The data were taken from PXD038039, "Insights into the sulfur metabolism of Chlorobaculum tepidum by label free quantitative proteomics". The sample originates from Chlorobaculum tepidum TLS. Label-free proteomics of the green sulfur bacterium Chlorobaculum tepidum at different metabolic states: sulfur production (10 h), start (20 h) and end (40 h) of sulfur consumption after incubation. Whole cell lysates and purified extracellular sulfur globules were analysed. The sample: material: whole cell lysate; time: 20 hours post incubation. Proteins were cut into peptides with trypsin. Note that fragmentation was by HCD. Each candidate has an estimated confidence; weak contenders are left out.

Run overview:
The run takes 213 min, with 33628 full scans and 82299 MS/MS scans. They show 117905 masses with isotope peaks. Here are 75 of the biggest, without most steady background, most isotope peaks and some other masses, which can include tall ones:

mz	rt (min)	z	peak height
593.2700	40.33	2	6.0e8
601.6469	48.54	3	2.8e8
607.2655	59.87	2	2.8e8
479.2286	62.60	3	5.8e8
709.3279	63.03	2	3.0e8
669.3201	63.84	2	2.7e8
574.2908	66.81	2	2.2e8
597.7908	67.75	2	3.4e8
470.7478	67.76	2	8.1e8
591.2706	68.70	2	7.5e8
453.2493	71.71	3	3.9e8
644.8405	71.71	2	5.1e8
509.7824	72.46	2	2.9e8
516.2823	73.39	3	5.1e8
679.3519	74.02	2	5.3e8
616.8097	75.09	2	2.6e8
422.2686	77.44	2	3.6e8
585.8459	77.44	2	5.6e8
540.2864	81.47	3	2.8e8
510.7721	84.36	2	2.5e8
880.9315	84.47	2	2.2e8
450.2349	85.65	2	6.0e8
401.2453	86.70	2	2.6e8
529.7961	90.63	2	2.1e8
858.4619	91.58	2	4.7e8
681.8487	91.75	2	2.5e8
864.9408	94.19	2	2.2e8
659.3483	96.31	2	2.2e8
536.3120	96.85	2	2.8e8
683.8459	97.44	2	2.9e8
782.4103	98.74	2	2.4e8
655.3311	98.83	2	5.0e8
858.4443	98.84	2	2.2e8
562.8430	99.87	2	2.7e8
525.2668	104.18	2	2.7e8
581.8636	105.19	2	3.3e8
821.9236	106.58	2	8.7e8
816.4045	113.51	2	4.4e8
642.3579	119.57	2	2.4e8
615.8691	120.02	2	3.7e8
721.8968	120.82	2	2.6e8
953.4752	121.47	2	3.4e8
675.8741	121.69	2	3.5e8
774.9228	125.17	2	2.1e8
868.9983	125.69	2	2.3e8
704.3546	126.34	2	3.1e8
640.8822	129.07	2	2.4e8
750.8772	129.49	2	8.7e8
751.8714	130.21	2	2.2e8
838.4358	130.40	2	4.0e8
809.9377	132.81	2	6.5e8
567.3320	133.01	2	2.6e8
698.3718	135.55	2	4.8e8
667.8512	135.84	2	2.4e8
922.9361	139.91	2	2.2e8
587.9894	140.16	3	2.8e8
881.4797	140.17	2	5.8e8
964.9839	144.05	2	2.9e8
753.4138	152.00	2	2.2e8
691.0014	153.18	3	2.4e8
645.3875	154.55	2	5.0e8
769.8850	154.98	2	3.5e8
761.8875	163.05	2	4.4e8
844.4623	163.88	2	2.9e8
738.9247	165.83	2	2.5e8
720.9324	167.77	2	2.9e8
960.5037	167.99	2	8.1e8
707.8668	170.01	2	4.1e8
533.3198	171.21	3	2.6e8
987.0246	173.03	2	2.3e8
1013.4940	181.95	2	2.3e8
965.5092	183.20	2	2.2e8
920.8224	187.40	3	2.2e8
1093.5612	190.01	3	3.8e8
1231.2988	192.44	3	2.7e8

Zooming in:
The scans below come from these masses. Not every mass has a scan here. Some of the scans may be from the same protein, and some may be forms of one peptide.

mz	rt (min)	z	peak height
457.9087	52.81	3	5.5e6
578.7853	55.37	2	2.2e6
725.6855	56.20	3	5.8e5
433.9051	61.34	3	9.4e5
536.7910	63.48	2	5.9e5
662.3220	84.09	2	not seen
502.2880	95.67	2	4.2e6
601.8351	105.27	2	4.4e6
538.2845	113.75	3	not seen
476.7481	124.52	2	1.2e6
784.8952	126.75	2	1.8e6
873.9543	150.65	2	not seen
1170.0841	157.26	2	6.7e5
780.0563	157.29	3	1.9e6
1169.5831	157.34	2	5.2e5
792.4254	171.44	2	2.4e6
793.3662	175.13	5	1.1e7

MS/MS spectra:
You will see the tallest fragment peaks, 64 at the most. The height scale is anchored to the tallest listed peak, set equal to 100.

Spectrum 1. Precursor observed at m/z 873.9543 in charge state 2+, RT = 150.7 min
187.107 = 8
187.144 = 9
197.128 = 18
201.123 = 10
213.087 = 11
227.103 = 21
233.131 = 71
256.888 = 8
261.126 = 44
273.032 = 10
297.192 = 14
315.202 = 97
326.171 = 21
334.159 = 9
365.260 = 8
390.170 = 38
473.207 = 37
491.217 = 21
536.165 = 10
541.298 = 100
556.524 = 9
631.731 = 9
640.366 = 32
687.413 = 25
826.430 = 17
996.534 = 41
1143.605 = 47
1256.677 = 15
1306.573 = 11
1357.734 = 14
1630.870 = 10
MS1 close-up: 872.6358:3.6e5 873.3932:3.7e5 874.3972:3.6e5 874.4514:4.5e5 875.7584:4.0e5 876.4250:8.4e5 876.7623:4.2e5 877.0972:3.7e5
Fragment matches:
315.202	y3
541.298	y5
640.366	y6
826.430	y8
996.534	y10
1143.605	y11
1256.677	y12
1357.734	y13
261.126	b2
390.170	b3
491.217	b4
201.123	y2-NH3
297.192	y3-H2O
197.128	b2-CH4SO
326.171	b3-CH4SO
473.207	b4-H2O
233.131	a2
227.103	internal-PE
Rank 1: M(ox)IETLFGIADVPEPAK, probability 0.99

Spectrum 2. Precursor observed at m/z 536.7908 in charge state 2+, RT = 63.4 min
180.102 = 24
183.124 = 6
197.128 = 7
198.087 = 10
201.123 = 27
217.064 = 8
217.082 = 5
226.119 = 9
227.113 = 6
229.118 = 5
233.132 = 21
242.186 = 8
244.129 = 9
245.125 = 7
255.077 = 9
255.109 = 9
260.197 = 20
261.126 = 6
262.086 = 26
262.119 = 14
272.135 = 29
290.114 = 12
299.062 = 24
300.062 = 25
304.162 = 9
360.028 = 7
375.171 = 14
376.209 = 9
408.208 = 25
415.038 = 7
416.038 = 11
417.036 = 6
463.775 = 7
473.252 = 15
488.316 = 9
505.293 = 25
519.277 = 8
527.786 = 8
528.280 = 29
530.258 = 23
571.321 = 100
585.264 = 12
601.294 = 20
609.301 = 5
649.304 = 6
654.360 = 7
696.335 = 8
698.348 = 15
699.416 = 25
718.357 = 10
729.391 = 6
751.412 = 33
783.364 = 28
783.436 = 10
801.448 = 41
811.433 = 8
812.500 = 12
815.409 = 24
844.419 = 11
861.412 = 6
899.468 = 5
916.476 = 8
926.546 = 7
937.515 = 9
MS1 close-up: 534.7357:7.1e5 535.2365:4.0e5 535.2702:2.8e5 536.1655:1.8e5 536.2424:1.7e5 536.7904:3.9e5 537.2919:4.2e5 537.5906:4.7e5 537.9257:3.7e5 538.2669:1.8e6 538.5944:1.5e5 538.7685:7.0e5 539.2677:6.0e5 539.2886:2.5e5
Fragment matches:
488.316	y4
801.448	y7
916.476	y8
272.135	b2
585.264	b5
698.348	b6
811.433	b7
245.125	y2-NH3
783.436	y7-H2O
255.109	b2-NH3
527.786	precursor-H2O++
528.280	precursor-NH3++
Rank 1: RDPSEILSR, probability 0.99

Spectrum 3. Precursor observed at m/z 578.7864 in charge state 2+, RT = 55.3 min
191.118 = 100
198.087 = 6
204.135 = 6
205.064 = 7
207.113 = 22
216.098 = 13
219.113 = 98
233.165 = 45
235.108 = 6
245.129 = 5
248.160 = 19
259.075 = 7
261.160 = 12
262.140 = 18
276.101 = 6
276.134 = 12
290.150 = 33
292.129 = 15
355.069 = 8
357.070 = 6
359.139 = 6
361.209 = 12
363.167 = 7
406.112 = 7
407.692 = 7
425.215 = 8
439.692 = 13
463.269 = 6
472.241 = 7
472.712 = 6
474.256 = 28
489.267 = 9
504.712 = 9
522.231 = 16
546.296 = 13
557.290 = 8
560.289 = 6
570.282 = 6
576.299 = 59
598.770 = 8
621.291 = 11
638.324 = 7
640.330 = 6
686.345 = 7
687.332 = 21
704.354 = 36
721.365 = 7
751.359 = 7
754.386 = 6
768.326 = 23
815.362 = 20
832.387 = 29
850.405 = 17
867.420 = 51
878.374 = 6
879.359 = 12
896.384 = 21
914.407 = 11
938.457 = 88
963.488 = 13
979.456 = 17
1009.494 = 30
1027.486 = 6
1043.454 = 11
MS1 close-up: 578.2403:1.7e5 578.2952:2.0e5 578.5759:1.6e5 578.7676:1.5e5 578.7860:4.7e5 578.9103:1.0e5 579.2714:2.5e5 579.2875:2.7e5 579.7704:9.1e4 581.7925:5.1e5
Fragment matches:
262.140	y2
361.209	y3
489.267	y4
576.299	y5
704.354	y6
867.420	y7
938.457	y8
1009.494	y9
219.113	b2
290.150	b3
472.241	y4-NH3
686.345	y6-H2O
687.332	y6-NH3
191.118	a2
198.087	internal-QS-H2O
207.113	internal-AY-CO
216.098	internal-QS
235.108	internal-AY
292.129	internal-YQ
363.167	internal-AYQ
Rank 1: FAAYQSQVDK, probability 0.99
Probable second peptide in the scan: IFQM(ox)M(ox)PETK, 2+, precursor 578.77. Ions: y2 248.160, b2 261.160, y4 474.256, y5 621.291, y6 768.326, y7 896.384, y8 1043.454

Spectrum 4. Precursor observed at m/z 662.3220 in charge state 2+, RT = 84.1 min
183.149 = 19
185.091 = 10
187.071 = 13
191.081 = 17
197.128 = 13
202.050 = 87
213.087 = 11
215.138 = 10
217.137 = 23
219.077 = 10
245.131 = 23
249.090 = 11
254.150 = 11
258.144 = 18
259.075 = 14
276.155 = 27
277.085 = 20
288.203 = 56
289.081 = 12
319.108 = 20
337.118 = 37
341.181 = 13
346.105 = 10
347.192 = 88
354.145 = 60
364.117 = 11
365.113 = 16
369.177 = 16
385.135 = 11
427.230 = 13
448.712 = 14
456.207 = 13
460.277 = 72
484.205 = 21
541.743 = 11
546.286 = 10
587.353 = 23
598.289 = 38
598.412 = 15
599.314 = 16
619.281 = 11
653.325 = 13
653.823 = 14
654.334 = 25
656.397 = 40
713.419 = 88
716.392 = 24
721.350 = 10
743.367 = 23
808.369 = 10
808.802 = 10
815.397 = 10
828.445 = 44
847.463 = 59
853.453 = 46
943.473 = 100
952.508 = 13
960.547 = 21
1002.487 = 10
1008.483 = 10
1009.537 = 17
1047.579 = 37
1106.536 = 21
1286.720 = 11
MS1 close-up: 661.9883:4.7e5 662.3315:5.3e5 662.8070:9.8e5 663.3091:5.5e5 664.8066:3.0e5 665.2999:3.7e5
Fragment matches: nothing assigned
Rank 1: unknown

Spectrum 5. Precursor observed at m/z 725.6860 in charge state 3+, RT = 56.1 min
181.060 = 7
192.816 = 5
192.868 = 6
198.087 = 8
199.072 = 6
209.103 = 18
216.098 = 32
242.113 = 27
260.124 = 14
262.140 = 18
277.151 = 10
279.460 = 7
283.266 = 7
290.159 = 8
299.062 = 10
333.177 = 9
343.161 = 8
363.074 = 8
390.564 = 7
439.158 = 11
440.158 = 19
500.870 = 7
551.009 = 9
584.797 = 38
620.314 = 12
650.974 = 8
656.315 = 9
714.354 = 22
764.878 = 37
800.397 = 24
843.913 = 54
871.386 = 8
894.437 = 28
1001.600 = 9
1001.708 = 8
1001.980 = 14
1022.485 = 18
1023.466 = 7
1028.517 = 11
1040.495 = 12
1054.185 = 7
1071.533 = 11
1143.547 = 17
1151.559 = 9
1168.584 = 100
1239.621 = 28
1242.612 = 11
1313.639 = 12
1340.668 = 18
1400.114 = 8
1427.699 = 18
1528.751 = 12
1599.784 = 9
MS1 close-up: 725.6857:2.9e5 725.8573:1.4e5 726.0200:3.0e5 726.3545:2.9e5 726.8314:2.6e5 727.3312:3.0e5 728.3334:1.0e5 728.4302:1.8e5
Fragment matches:
262.140	y2
333.177	y3
1071.533	y10
1168.584	y11
584.797	y11++
1239.621	y12
620.314	y12++
1340.668	y13
1427.699	y14
714.354	y14++
1528.751	y15
764.878	y15++
843.913	y17++
894.437	y18++
1001.980	y20++
260.124	b3
1599.784	b17
1151.559	y11-NH3
242.113	b3-H2O
198.087	internal-SQ-H2O
216.098	internal-SQ
Rank 1: TASQTSATSTAPAGRPNGWADK, probability 0.99
Probable second peptide in the scan: HAVDKAEQYAYR, 2+, precursor 725.86. Ions: b2 209.103, y8 1028.517, y9 1143.547, y10 1242.612, y11 1313.639

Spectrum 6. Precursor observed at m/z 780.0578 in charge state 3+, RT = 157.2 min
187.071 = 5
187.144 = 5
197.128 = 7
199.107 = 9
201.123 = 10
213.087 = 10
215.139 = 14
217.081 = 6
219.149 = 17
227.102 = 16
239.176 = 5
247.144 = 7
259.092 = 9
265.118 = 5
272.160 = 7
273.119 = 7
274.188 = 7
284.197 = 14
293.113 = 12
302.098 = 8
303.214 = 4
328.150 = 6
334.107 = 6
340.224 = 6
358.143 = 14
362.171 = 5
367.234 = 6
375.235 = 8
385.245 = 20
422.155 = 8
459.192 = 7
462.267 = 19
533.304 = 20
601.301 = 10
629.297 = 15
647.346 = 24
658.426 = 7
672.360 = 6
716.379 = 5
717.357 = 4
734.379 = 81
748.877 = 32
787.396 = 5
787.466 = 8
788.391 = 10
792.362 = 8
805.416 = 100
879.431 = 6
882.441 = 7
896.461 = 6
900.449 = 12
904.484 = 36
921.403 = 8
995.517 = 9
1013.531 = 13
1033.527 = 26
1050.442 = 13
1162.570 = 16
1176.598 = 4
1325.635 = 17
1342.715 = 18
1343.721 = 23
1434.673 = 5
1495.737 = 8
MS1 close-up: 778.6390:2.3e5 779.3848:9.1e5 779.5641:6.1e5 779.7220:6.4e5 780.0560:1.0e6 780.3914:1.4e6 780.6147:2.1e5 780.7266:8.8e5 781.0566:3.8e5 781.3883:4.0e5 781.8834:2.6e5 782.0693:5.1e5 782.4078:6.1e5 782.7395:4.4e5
Fragment matches:
274.188	y2
375.235	y3
462.267	y4
533.304	y5
647.346	y6
734.379	y7
805.416	y8
904.484	y9
1033.527	y10
1162.570	y11
1325.635	y12
1495.737	y14
284.197	b3
385.245	b4
900.449	b9
1013.531	b10
1176.598	b11
1434.673	b13
717.357	y7-NH3
788.391	y8-NH3
367.234	b4-H2O
882.441	b9-H2O
995.517	b10-H2O
187.144	internal-LT-CO
197.128	internal-LT-H2O
199.107	internal-TP
201.123	internal-TV
215.139	internal-LT
227.102	internal-PE
259.092	internal-EE
265.118	internal-YE-CO
272.160	internal-TGL
273.119	internal-ASN
293.113	internal-YE
328.150	internal-TPE
358.143	internal-PEM
422.155	internal-YEE
459.192	internal-TPEM
629.297	internal-PEMTGL
Rank 1: VALTPEMTGLYEEVASNASTVR, probability 0.99
Probable second peptide in the scan: FVDAM(ox)ADDLPDETIEEIIRK, 3+, precursor 779.38. Ions: b2 247.144, y2 303.214, b3 362.171, y5 658.426, y6 787.466, y11 1342.715

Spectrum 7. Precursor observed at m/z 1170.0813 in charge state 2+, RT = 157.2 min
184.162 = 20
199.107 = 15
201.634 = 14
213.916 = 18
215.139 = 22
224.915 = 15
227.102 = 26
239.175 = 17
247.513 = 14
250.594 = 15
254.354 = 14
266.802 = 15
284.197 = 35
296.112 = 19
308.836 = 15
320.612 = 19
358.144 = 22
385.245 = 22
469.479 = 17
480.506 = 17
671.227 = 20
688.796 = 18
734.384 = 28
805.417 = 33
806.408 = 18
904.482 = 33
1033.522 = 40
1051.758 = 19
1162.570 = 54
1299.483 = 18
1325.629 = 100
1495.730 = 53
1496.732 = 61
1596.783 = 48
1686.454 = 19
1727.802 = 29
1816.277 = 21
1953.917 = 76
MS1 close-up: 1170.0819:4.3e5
Fragment matches:
734.384	y7
805.417	y8
904.482	y9
1033.522	y10
1162.570	y11
1325.629	y12
1495.730	y14
1596.783	y15
1727.802	y16
1953.917	y18
284.197	b3
385.245	b4
199.107	internal-TP
215.139	internal-LT
227.102	internal-PE
358.144	internal-PEM
1496.732	y14 13C
Rank 1: VALTPEMTGLYEEVASNASTVR with an M+1 precursor, probability 0.99

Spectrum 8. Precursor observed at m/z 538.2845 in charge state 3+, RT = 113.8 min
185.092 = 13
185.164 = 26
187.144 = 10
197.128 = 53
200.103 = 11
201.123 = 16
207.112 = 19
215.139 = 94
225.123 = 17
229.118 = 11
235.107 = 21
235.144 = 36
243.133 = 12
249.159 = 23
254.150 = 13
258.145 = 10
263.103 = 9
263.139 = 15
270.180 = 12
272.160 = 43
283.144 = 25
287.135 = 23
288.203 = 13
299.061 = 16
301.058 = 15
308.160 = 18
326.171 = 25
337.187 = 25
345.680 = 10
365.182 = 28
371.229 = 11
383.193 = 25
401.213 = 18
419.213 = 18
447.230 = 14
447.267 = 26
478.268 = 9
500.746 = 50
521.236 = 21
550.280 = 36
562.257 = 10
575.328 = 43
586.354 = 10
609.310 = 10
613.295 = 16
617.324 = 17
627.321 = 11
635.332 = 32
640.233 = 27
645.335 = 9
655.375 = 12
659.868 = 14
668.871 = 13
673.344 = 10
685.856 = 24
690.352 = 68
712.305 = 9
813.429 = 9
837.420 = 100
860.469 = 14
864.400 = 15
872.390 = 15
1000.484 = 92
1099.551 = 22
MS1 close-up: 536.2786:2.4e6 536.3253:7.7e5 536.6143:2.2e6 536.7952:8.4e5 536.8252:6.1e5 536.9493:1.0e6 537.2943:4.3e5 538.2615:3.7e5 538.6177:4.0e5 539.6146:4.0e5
Fragment matches:
447.267	y4
575.328	y5
690.352	y6
345.680	y6++
837.420	y7
419.213	y7++
1000.484	y8
500.746	y8++
1099.551	y9
550.280	y9++
635.332	y11++
685.856	y12++
243.133	b2
225.123	b2-H2O
326.171	b3-H2O
383.193	b4-H2O
215.139	a2
235.107	internal-FD-CO
235.144	internal-VY-CO
254.150	internal-LTG-H2O
263.103	internal-FD
263.139	internal-VY
270.180	internal-GLV
272.160	internal-LTG
371.229	internal-TGLV
Rank 1: ELTGLVYFDQSGRK, probability 0.99

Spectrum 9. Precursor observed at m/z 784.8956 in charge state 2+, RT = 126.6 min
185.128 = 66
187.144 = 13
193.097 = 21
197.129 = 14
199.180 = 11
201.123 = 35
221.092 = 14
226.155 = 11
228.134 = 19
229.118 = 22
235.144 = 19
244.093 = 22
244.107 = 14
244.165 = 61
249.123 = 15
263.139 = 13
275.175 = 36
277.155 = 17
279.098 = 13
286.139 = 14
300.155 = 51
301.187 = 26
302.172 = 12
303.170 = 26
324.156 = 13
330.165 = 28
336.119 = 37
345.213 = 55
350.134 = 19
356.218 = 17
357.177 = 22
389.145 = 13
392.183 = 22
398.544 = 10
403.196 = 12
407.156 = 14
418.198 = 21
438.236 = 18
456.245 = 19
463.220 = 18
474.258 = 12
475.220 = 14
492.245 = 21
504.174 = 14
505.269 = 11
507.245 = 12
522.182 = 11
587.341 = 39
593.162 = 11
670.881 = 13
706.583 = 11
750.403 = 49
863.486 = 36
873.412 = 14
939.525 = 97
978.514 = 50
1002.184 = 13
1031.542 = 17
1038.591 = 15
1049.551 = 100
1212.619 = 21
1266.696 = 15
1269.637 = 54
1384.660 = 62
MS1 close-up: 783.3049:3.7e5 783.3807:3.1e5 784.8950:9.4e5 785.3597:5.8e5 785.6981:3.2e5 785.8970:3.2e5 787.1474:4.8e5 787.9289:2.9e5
Fragment matches:
244.165	y2
345.213	y3
474.258	y4
587.341	y5
750.403	y6
863.486	y7
978.514	y8
1049.551	y9
1212.619	y10
1269.637	y11
1384.660	y12
185.128	b2
300.155	b3
357.177	b4
226.155	y2-H2O
456.245	y4-H2O
1031.542	y9-H2O
193.097	internal-GY-CO
201.123	internal-LD-CO
221.092	internal-GY
229.118	internal-LD
277.155	internal-LY
286.139	internal-LDG
336.119	internal-DGY
350.134	internal-YAD
392.183	internal-DLY
407.156	internal-DGYA
463.220	internal-YADL
505.269	internal-DLYL
507.245	internal-YLET
Rank 1: ALDGYADLYLETPK, probability 0.99

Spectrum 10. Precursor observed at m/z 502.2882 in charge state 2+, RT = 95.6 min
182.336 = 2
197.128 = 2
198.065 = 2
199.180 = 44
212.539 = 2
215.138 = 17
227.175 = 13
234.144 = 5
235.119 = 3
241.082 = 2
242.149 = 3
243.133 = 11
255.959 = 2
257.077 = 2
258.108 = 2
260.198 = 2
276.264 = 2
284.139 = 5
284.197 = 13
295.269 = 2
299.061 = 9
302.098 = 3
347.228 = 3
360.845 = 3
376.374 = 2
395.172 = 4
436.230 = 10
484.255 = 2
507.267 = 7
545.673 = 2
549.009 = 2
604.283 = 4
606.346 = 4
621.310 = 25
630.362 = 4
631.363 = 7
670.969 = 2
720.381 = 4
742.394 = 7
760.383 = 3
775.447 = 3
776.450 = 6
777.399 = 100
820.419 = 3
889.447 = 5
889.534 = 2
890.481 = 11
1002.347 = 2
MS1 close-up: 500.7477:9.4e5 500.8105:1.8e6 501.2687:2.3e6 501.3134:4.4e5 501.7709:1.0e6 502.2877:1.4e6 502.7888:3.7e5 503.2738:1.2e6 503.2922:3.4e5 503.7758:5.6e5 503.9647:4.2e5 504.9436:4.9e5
Fragment matches:
436.230	y4
507.267	y5
621.310	y6
720.381	y7
777.399	y8
890.481	y9
227.175	b2
284.197	b3
604.283	y6-NH3
199.180	a2
Rank 1: IIGVNAGFGR, probability 0.99

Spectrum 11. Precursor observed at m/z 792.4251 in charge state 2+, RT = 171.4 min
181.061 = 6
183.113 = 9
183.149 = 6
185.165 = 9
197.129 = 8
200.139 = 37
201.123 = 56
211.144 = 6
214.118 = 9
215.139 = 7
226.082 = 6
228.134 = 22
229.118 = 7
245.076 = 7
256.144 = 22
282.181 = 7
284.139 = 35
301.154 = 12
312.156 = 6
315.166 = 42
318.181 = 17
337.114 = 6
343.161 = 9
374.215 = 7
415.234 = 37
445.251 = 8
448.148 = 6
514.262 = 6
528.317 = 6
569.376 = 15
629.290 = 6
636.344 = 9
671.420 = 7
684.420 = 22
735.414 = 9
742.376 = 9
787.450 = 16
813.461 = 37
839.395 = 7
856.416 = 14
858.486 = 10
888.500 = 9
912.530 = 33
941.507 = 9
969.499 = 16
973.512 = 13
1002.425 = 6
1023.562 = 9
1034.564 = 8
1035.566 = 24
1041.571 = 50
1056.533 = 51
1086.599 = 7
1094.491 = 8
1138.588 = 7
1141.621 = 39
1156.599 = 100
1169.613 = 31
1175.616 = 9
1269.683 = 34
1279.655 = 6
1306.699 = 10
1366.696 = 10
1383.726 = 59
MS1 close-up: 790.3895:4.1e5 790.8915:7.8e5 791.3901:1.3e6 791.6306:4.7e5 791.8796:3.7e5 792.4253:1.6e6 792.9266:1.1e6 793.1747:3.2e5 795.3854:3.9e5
Fragment matches:
318.181	y2
415.234	y3
528.317	y4
684.420	y5
813.461	y6
912.530	y7
1041.571	y8
1156.599	y9
1269.683	y10
1383.726	y11
201.123	b2
315.166	b3
1056.533	b9
1169.613	b10
1023.562	y8-H2O
1138.588	y9-H2O
1366.696	y11-NH3
183.113	b2-H2O
1141.621	a10
183.149	internal-LP-CO
200.139	internal-NL-CO
211.144	internal-LP
214.118	internal-VN
228.134	internal-NL
229.118	internal-LD
245.076	internal-DE
256.144	internal-PW-CO
284.139	internal-PW
343.161	internal-NLD
514.262	internal-EVER
Rank 1: TVNLDEVERLPWL, probability 0.99

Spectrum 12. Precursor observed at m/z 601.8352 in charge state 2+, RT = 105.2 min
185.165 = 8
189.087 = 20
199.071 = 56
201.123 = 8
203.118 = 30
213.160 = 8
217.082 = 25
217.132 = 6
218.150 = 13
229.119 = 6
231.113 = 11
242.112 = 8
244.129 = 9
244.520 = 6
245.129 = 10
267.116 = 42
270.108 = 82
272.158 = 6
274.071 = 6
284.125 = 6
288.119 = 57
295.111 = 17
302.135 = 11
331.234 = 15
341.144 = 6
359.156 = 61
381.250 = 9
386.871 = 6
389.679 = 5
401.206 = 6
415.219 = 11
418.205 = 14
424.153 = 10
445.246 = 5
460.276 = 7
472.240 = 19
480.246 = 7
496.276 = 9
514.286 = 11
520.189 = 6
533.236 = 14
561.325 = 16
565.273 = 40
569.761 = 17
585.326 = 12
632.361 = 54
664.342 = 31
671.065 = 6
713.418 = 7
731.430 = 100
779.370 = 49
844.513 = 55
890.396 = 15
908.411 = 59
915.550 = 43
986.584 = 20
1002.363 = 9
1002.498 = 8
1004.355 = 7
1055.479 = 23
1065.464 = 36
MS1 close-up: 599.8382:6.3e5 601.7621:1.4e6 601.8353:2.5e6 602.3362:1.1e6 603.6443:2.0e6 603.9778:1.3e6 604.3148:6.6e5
Fragment matches:
218.150	y2
331.234	y3
460.276	y4
561.325	y5
632.361	y6
731.430	y7
844.513	y8
915.550	y9
986.584	y10
217.082	b2
288.119	b3
359.156	b4
472.240	b5
201.123	y2-NH3
713.418	y7-H2O
199.071	b2-H2O
270.108	b3-H2O
341.144	b4-H2O
189.087	a2
185.165	internal-IV-CO
213.160	internal-IV
244.129	internal-TAA
284.125	internal-ATE-H2O
302.135	internal-ATE
401.206	internal-VATE
415.219	internal-ATEL
Rank 1: DTAAIVATELAK, probability 0.99
Probable second peptide in the scan: M(ox)FEDVFNER, 2+, precursor 601.76. Ions: b2 295.111, y3 418.205, b3 424.153, y4 565.273, y5 664.342, y6 779.370, y7 908.411, y8 1055.479

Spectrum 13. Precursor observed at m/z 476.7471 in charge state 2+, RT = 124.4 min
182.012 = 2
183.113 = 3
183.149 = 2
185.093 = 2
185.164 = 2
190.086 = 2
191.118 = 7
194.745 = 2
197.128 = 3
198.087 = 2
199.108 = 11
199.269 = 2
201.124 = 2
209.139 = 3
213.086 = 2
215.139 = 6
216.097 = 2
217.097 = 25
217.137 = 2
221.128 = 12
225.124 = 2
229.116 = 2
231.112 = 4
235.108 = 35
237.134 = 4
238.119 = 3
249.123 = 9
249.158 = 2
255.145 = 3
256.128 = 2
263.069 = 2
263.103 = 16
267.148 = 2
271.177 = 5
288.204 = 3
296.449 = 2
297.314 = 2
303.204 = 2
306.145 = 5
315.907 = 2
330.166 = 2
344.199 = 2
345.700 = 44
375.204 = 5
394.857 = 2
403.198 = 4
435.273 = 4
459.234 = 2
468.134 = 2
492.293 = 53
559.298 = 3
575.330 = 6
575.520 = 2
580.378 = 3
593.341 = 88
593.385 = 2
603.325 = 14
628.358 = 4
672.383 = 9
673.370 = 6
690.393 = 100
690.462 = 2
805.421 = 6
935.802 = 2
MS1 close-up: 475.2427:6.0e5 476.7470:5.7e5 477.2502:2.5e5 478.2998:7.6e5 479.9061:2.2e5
Fragment matches:
288.204	y2
435.273	y3
492.293	y4
593.341	y5
690.393	y6
345.700	y6++
805.421	y7
263.103	b2
271.177	y2-NH3
575.330	y5-H2O
672.383	y6-H2O
673.370	y6-NH3
235.108	a2
185.093	internal-DP-CO
199.108	internal-PT
213.086	internal-DP
238.119	internal-PTG-H2O
256.128	internal-PTG
306.145	internal-TGF
403.198	internal-PTGF
Rank 1: FDPTGFLR, probability 0.99

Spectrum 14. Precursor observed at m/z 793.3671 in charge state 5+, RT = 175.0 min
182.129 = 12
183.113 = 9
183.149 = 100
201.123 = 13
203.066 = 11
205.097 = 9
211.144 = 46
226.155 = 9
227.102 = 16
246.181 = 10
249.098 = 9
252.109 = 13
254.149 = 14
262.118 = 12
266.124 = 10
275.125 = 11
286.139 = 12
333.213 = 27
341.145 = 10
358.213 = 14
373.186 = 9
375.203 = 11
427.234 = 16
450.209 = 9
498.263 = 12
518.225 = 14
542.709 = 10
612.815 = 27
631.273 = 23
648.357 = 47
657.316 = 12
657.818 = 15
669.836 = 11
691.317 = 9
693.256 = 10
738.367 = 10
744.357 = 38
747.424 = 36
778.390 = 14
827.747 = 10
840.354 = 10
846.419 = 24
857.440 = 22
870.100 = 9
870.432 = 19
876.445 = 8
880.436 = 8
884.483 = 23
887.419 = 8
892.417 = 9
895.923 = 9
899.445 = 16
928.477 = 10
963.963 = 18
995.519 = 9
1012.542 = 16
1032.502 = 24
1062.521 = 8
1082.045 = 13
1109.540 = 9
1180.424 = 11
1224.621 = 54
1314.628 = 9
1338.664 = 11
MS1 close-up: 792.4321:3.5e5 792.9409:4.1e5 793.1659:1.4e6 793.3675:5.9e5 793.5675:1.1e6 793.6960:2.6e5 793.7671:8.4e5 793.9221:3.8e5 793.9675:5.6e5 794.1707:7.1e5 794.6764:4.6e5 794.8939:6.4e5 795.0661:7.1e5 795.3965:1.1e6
Fragment matches: nothing assigned
Rank 1: unknown

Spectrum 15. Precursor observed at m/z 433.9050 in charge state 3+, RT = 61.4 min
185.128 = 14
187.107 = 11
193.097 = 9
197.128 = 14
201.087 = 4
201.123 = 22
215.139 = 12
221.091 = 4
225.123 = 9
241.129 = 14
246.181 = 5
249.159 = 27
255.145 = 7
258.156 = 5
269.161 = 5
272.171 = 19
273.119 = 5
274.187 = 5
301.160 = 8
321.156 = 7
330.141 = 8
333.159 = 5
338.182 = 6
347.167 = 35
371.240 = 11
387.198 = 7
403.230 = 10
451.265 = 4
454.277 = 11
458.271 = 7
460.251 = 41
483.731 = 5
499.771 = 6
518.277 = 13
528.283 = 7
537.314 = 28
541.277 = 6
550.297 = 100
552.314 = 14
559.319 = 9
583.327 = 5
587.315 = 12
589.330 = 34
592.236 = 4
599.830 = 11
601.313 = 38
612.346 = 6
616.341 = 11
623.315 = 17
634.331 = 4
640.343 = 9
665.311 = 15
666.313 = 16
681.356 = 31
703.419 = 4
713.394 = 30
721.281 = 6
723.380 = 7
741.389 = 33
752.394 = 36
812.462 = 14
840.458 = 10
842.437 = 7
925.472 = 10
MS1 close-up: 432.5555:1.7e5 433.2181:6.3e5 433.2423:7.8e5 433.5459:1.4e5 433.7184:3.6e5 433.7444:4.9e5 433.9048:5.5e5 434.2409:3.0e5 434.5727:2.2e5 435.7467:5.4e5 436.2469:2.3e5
Fragment matches:
347.167	y3
460.251	y4
559.319	y5
616.341	y6
713.394	y7
842.437	y8
499.771	y9++
550.297	y10++
599.830	y11++
201.123	b2
458.271	b4
587.315	b5
741.389	b7
840.458	b8
273.119	y2-NH3
330.141	y3-NH3
723.380	b7-H2O
812.462	a8
387.198	internal-TRE
Rank 1: TVTREPGVLGDR, probability 0.99
Probable second peptide in the scan: IAETIYR, 2+, precursor 433.24. Ions: b2 185.128, y2 338.182, y3 451.265, y4 552.314, y5 681.356, y6 752.394

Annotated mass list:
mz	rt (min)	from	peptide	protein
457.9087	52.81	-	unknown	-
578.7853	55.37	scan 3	FAAYQSQVDK	DUF4292 domain-containing protein (Q8KD43)
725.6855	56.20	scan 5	TASQTSATSTAPAGRPNGWADK	Transport permease protein (Q8KFY7)
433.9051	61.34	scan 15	TVTREPGVLGDR	DUF4292 domain-containing protein (Q8KD43)
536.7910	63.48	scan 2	RDPSEILSR	Transport permease protein (Q8KFY7)
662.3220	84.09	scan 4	unknown	-
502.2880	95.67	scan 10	IIGVNAGFGR	DUF4292 domain-containing protein (Q8KD43)
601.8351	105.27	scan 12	DTAAIVATELAK	Transport permease protein (Q8KFY7)
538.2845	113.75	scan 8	ELTGLVYFDQSGRK	DUF4292 domain-containing protein (Q8KD43)
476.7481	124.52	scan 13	FDPTGFLR	Transport permease protein (Q8KFY7)
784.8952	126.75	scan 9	ALDGYADLYLETPK	DUF4292 domain-containing protein (Q8KD43)
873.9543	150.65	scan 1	M(ox)IETLFGIADVPEPAK	DUF4292 domain-containing protein (Q8KD43)
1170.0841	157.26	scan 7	VALTPEMTGLYEEVASNASTVR with an M+1 precursor	DUF4292 domain-containing protein (Q8KD43)
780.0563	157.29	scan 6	VALTPEMTGLYEEVASNASTVR	DUF4292 domain-containing protein (Q8KD43)
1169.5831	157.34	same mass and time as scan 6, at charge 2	VALTPEMTGLYEEVASNASTVR	DUF4292 domain-containing protein (Q8KD43)
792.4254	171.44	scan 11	TVNLDEVERLPWL	DUF4292 domain-containing protein (Q8KD43)
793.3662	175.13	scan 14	unknown	-

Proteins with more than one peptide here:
- Scans 1, 3, 6, 7, 8, 9, 10, 11 and 15: 8 peptides of DUF4292 domain-containing protein (CT1212, Q8KD43). These scans cover residues 41-88, 151-176, 209-222, 228-237 and 290-302 of its 302 residues.
- Scans 2, 5, 12 and 13: 4 peptides of Transport permease protein (CT0183, Q8KFY7). These scans cover residues 2-43 and 46-54 of its 281 residues.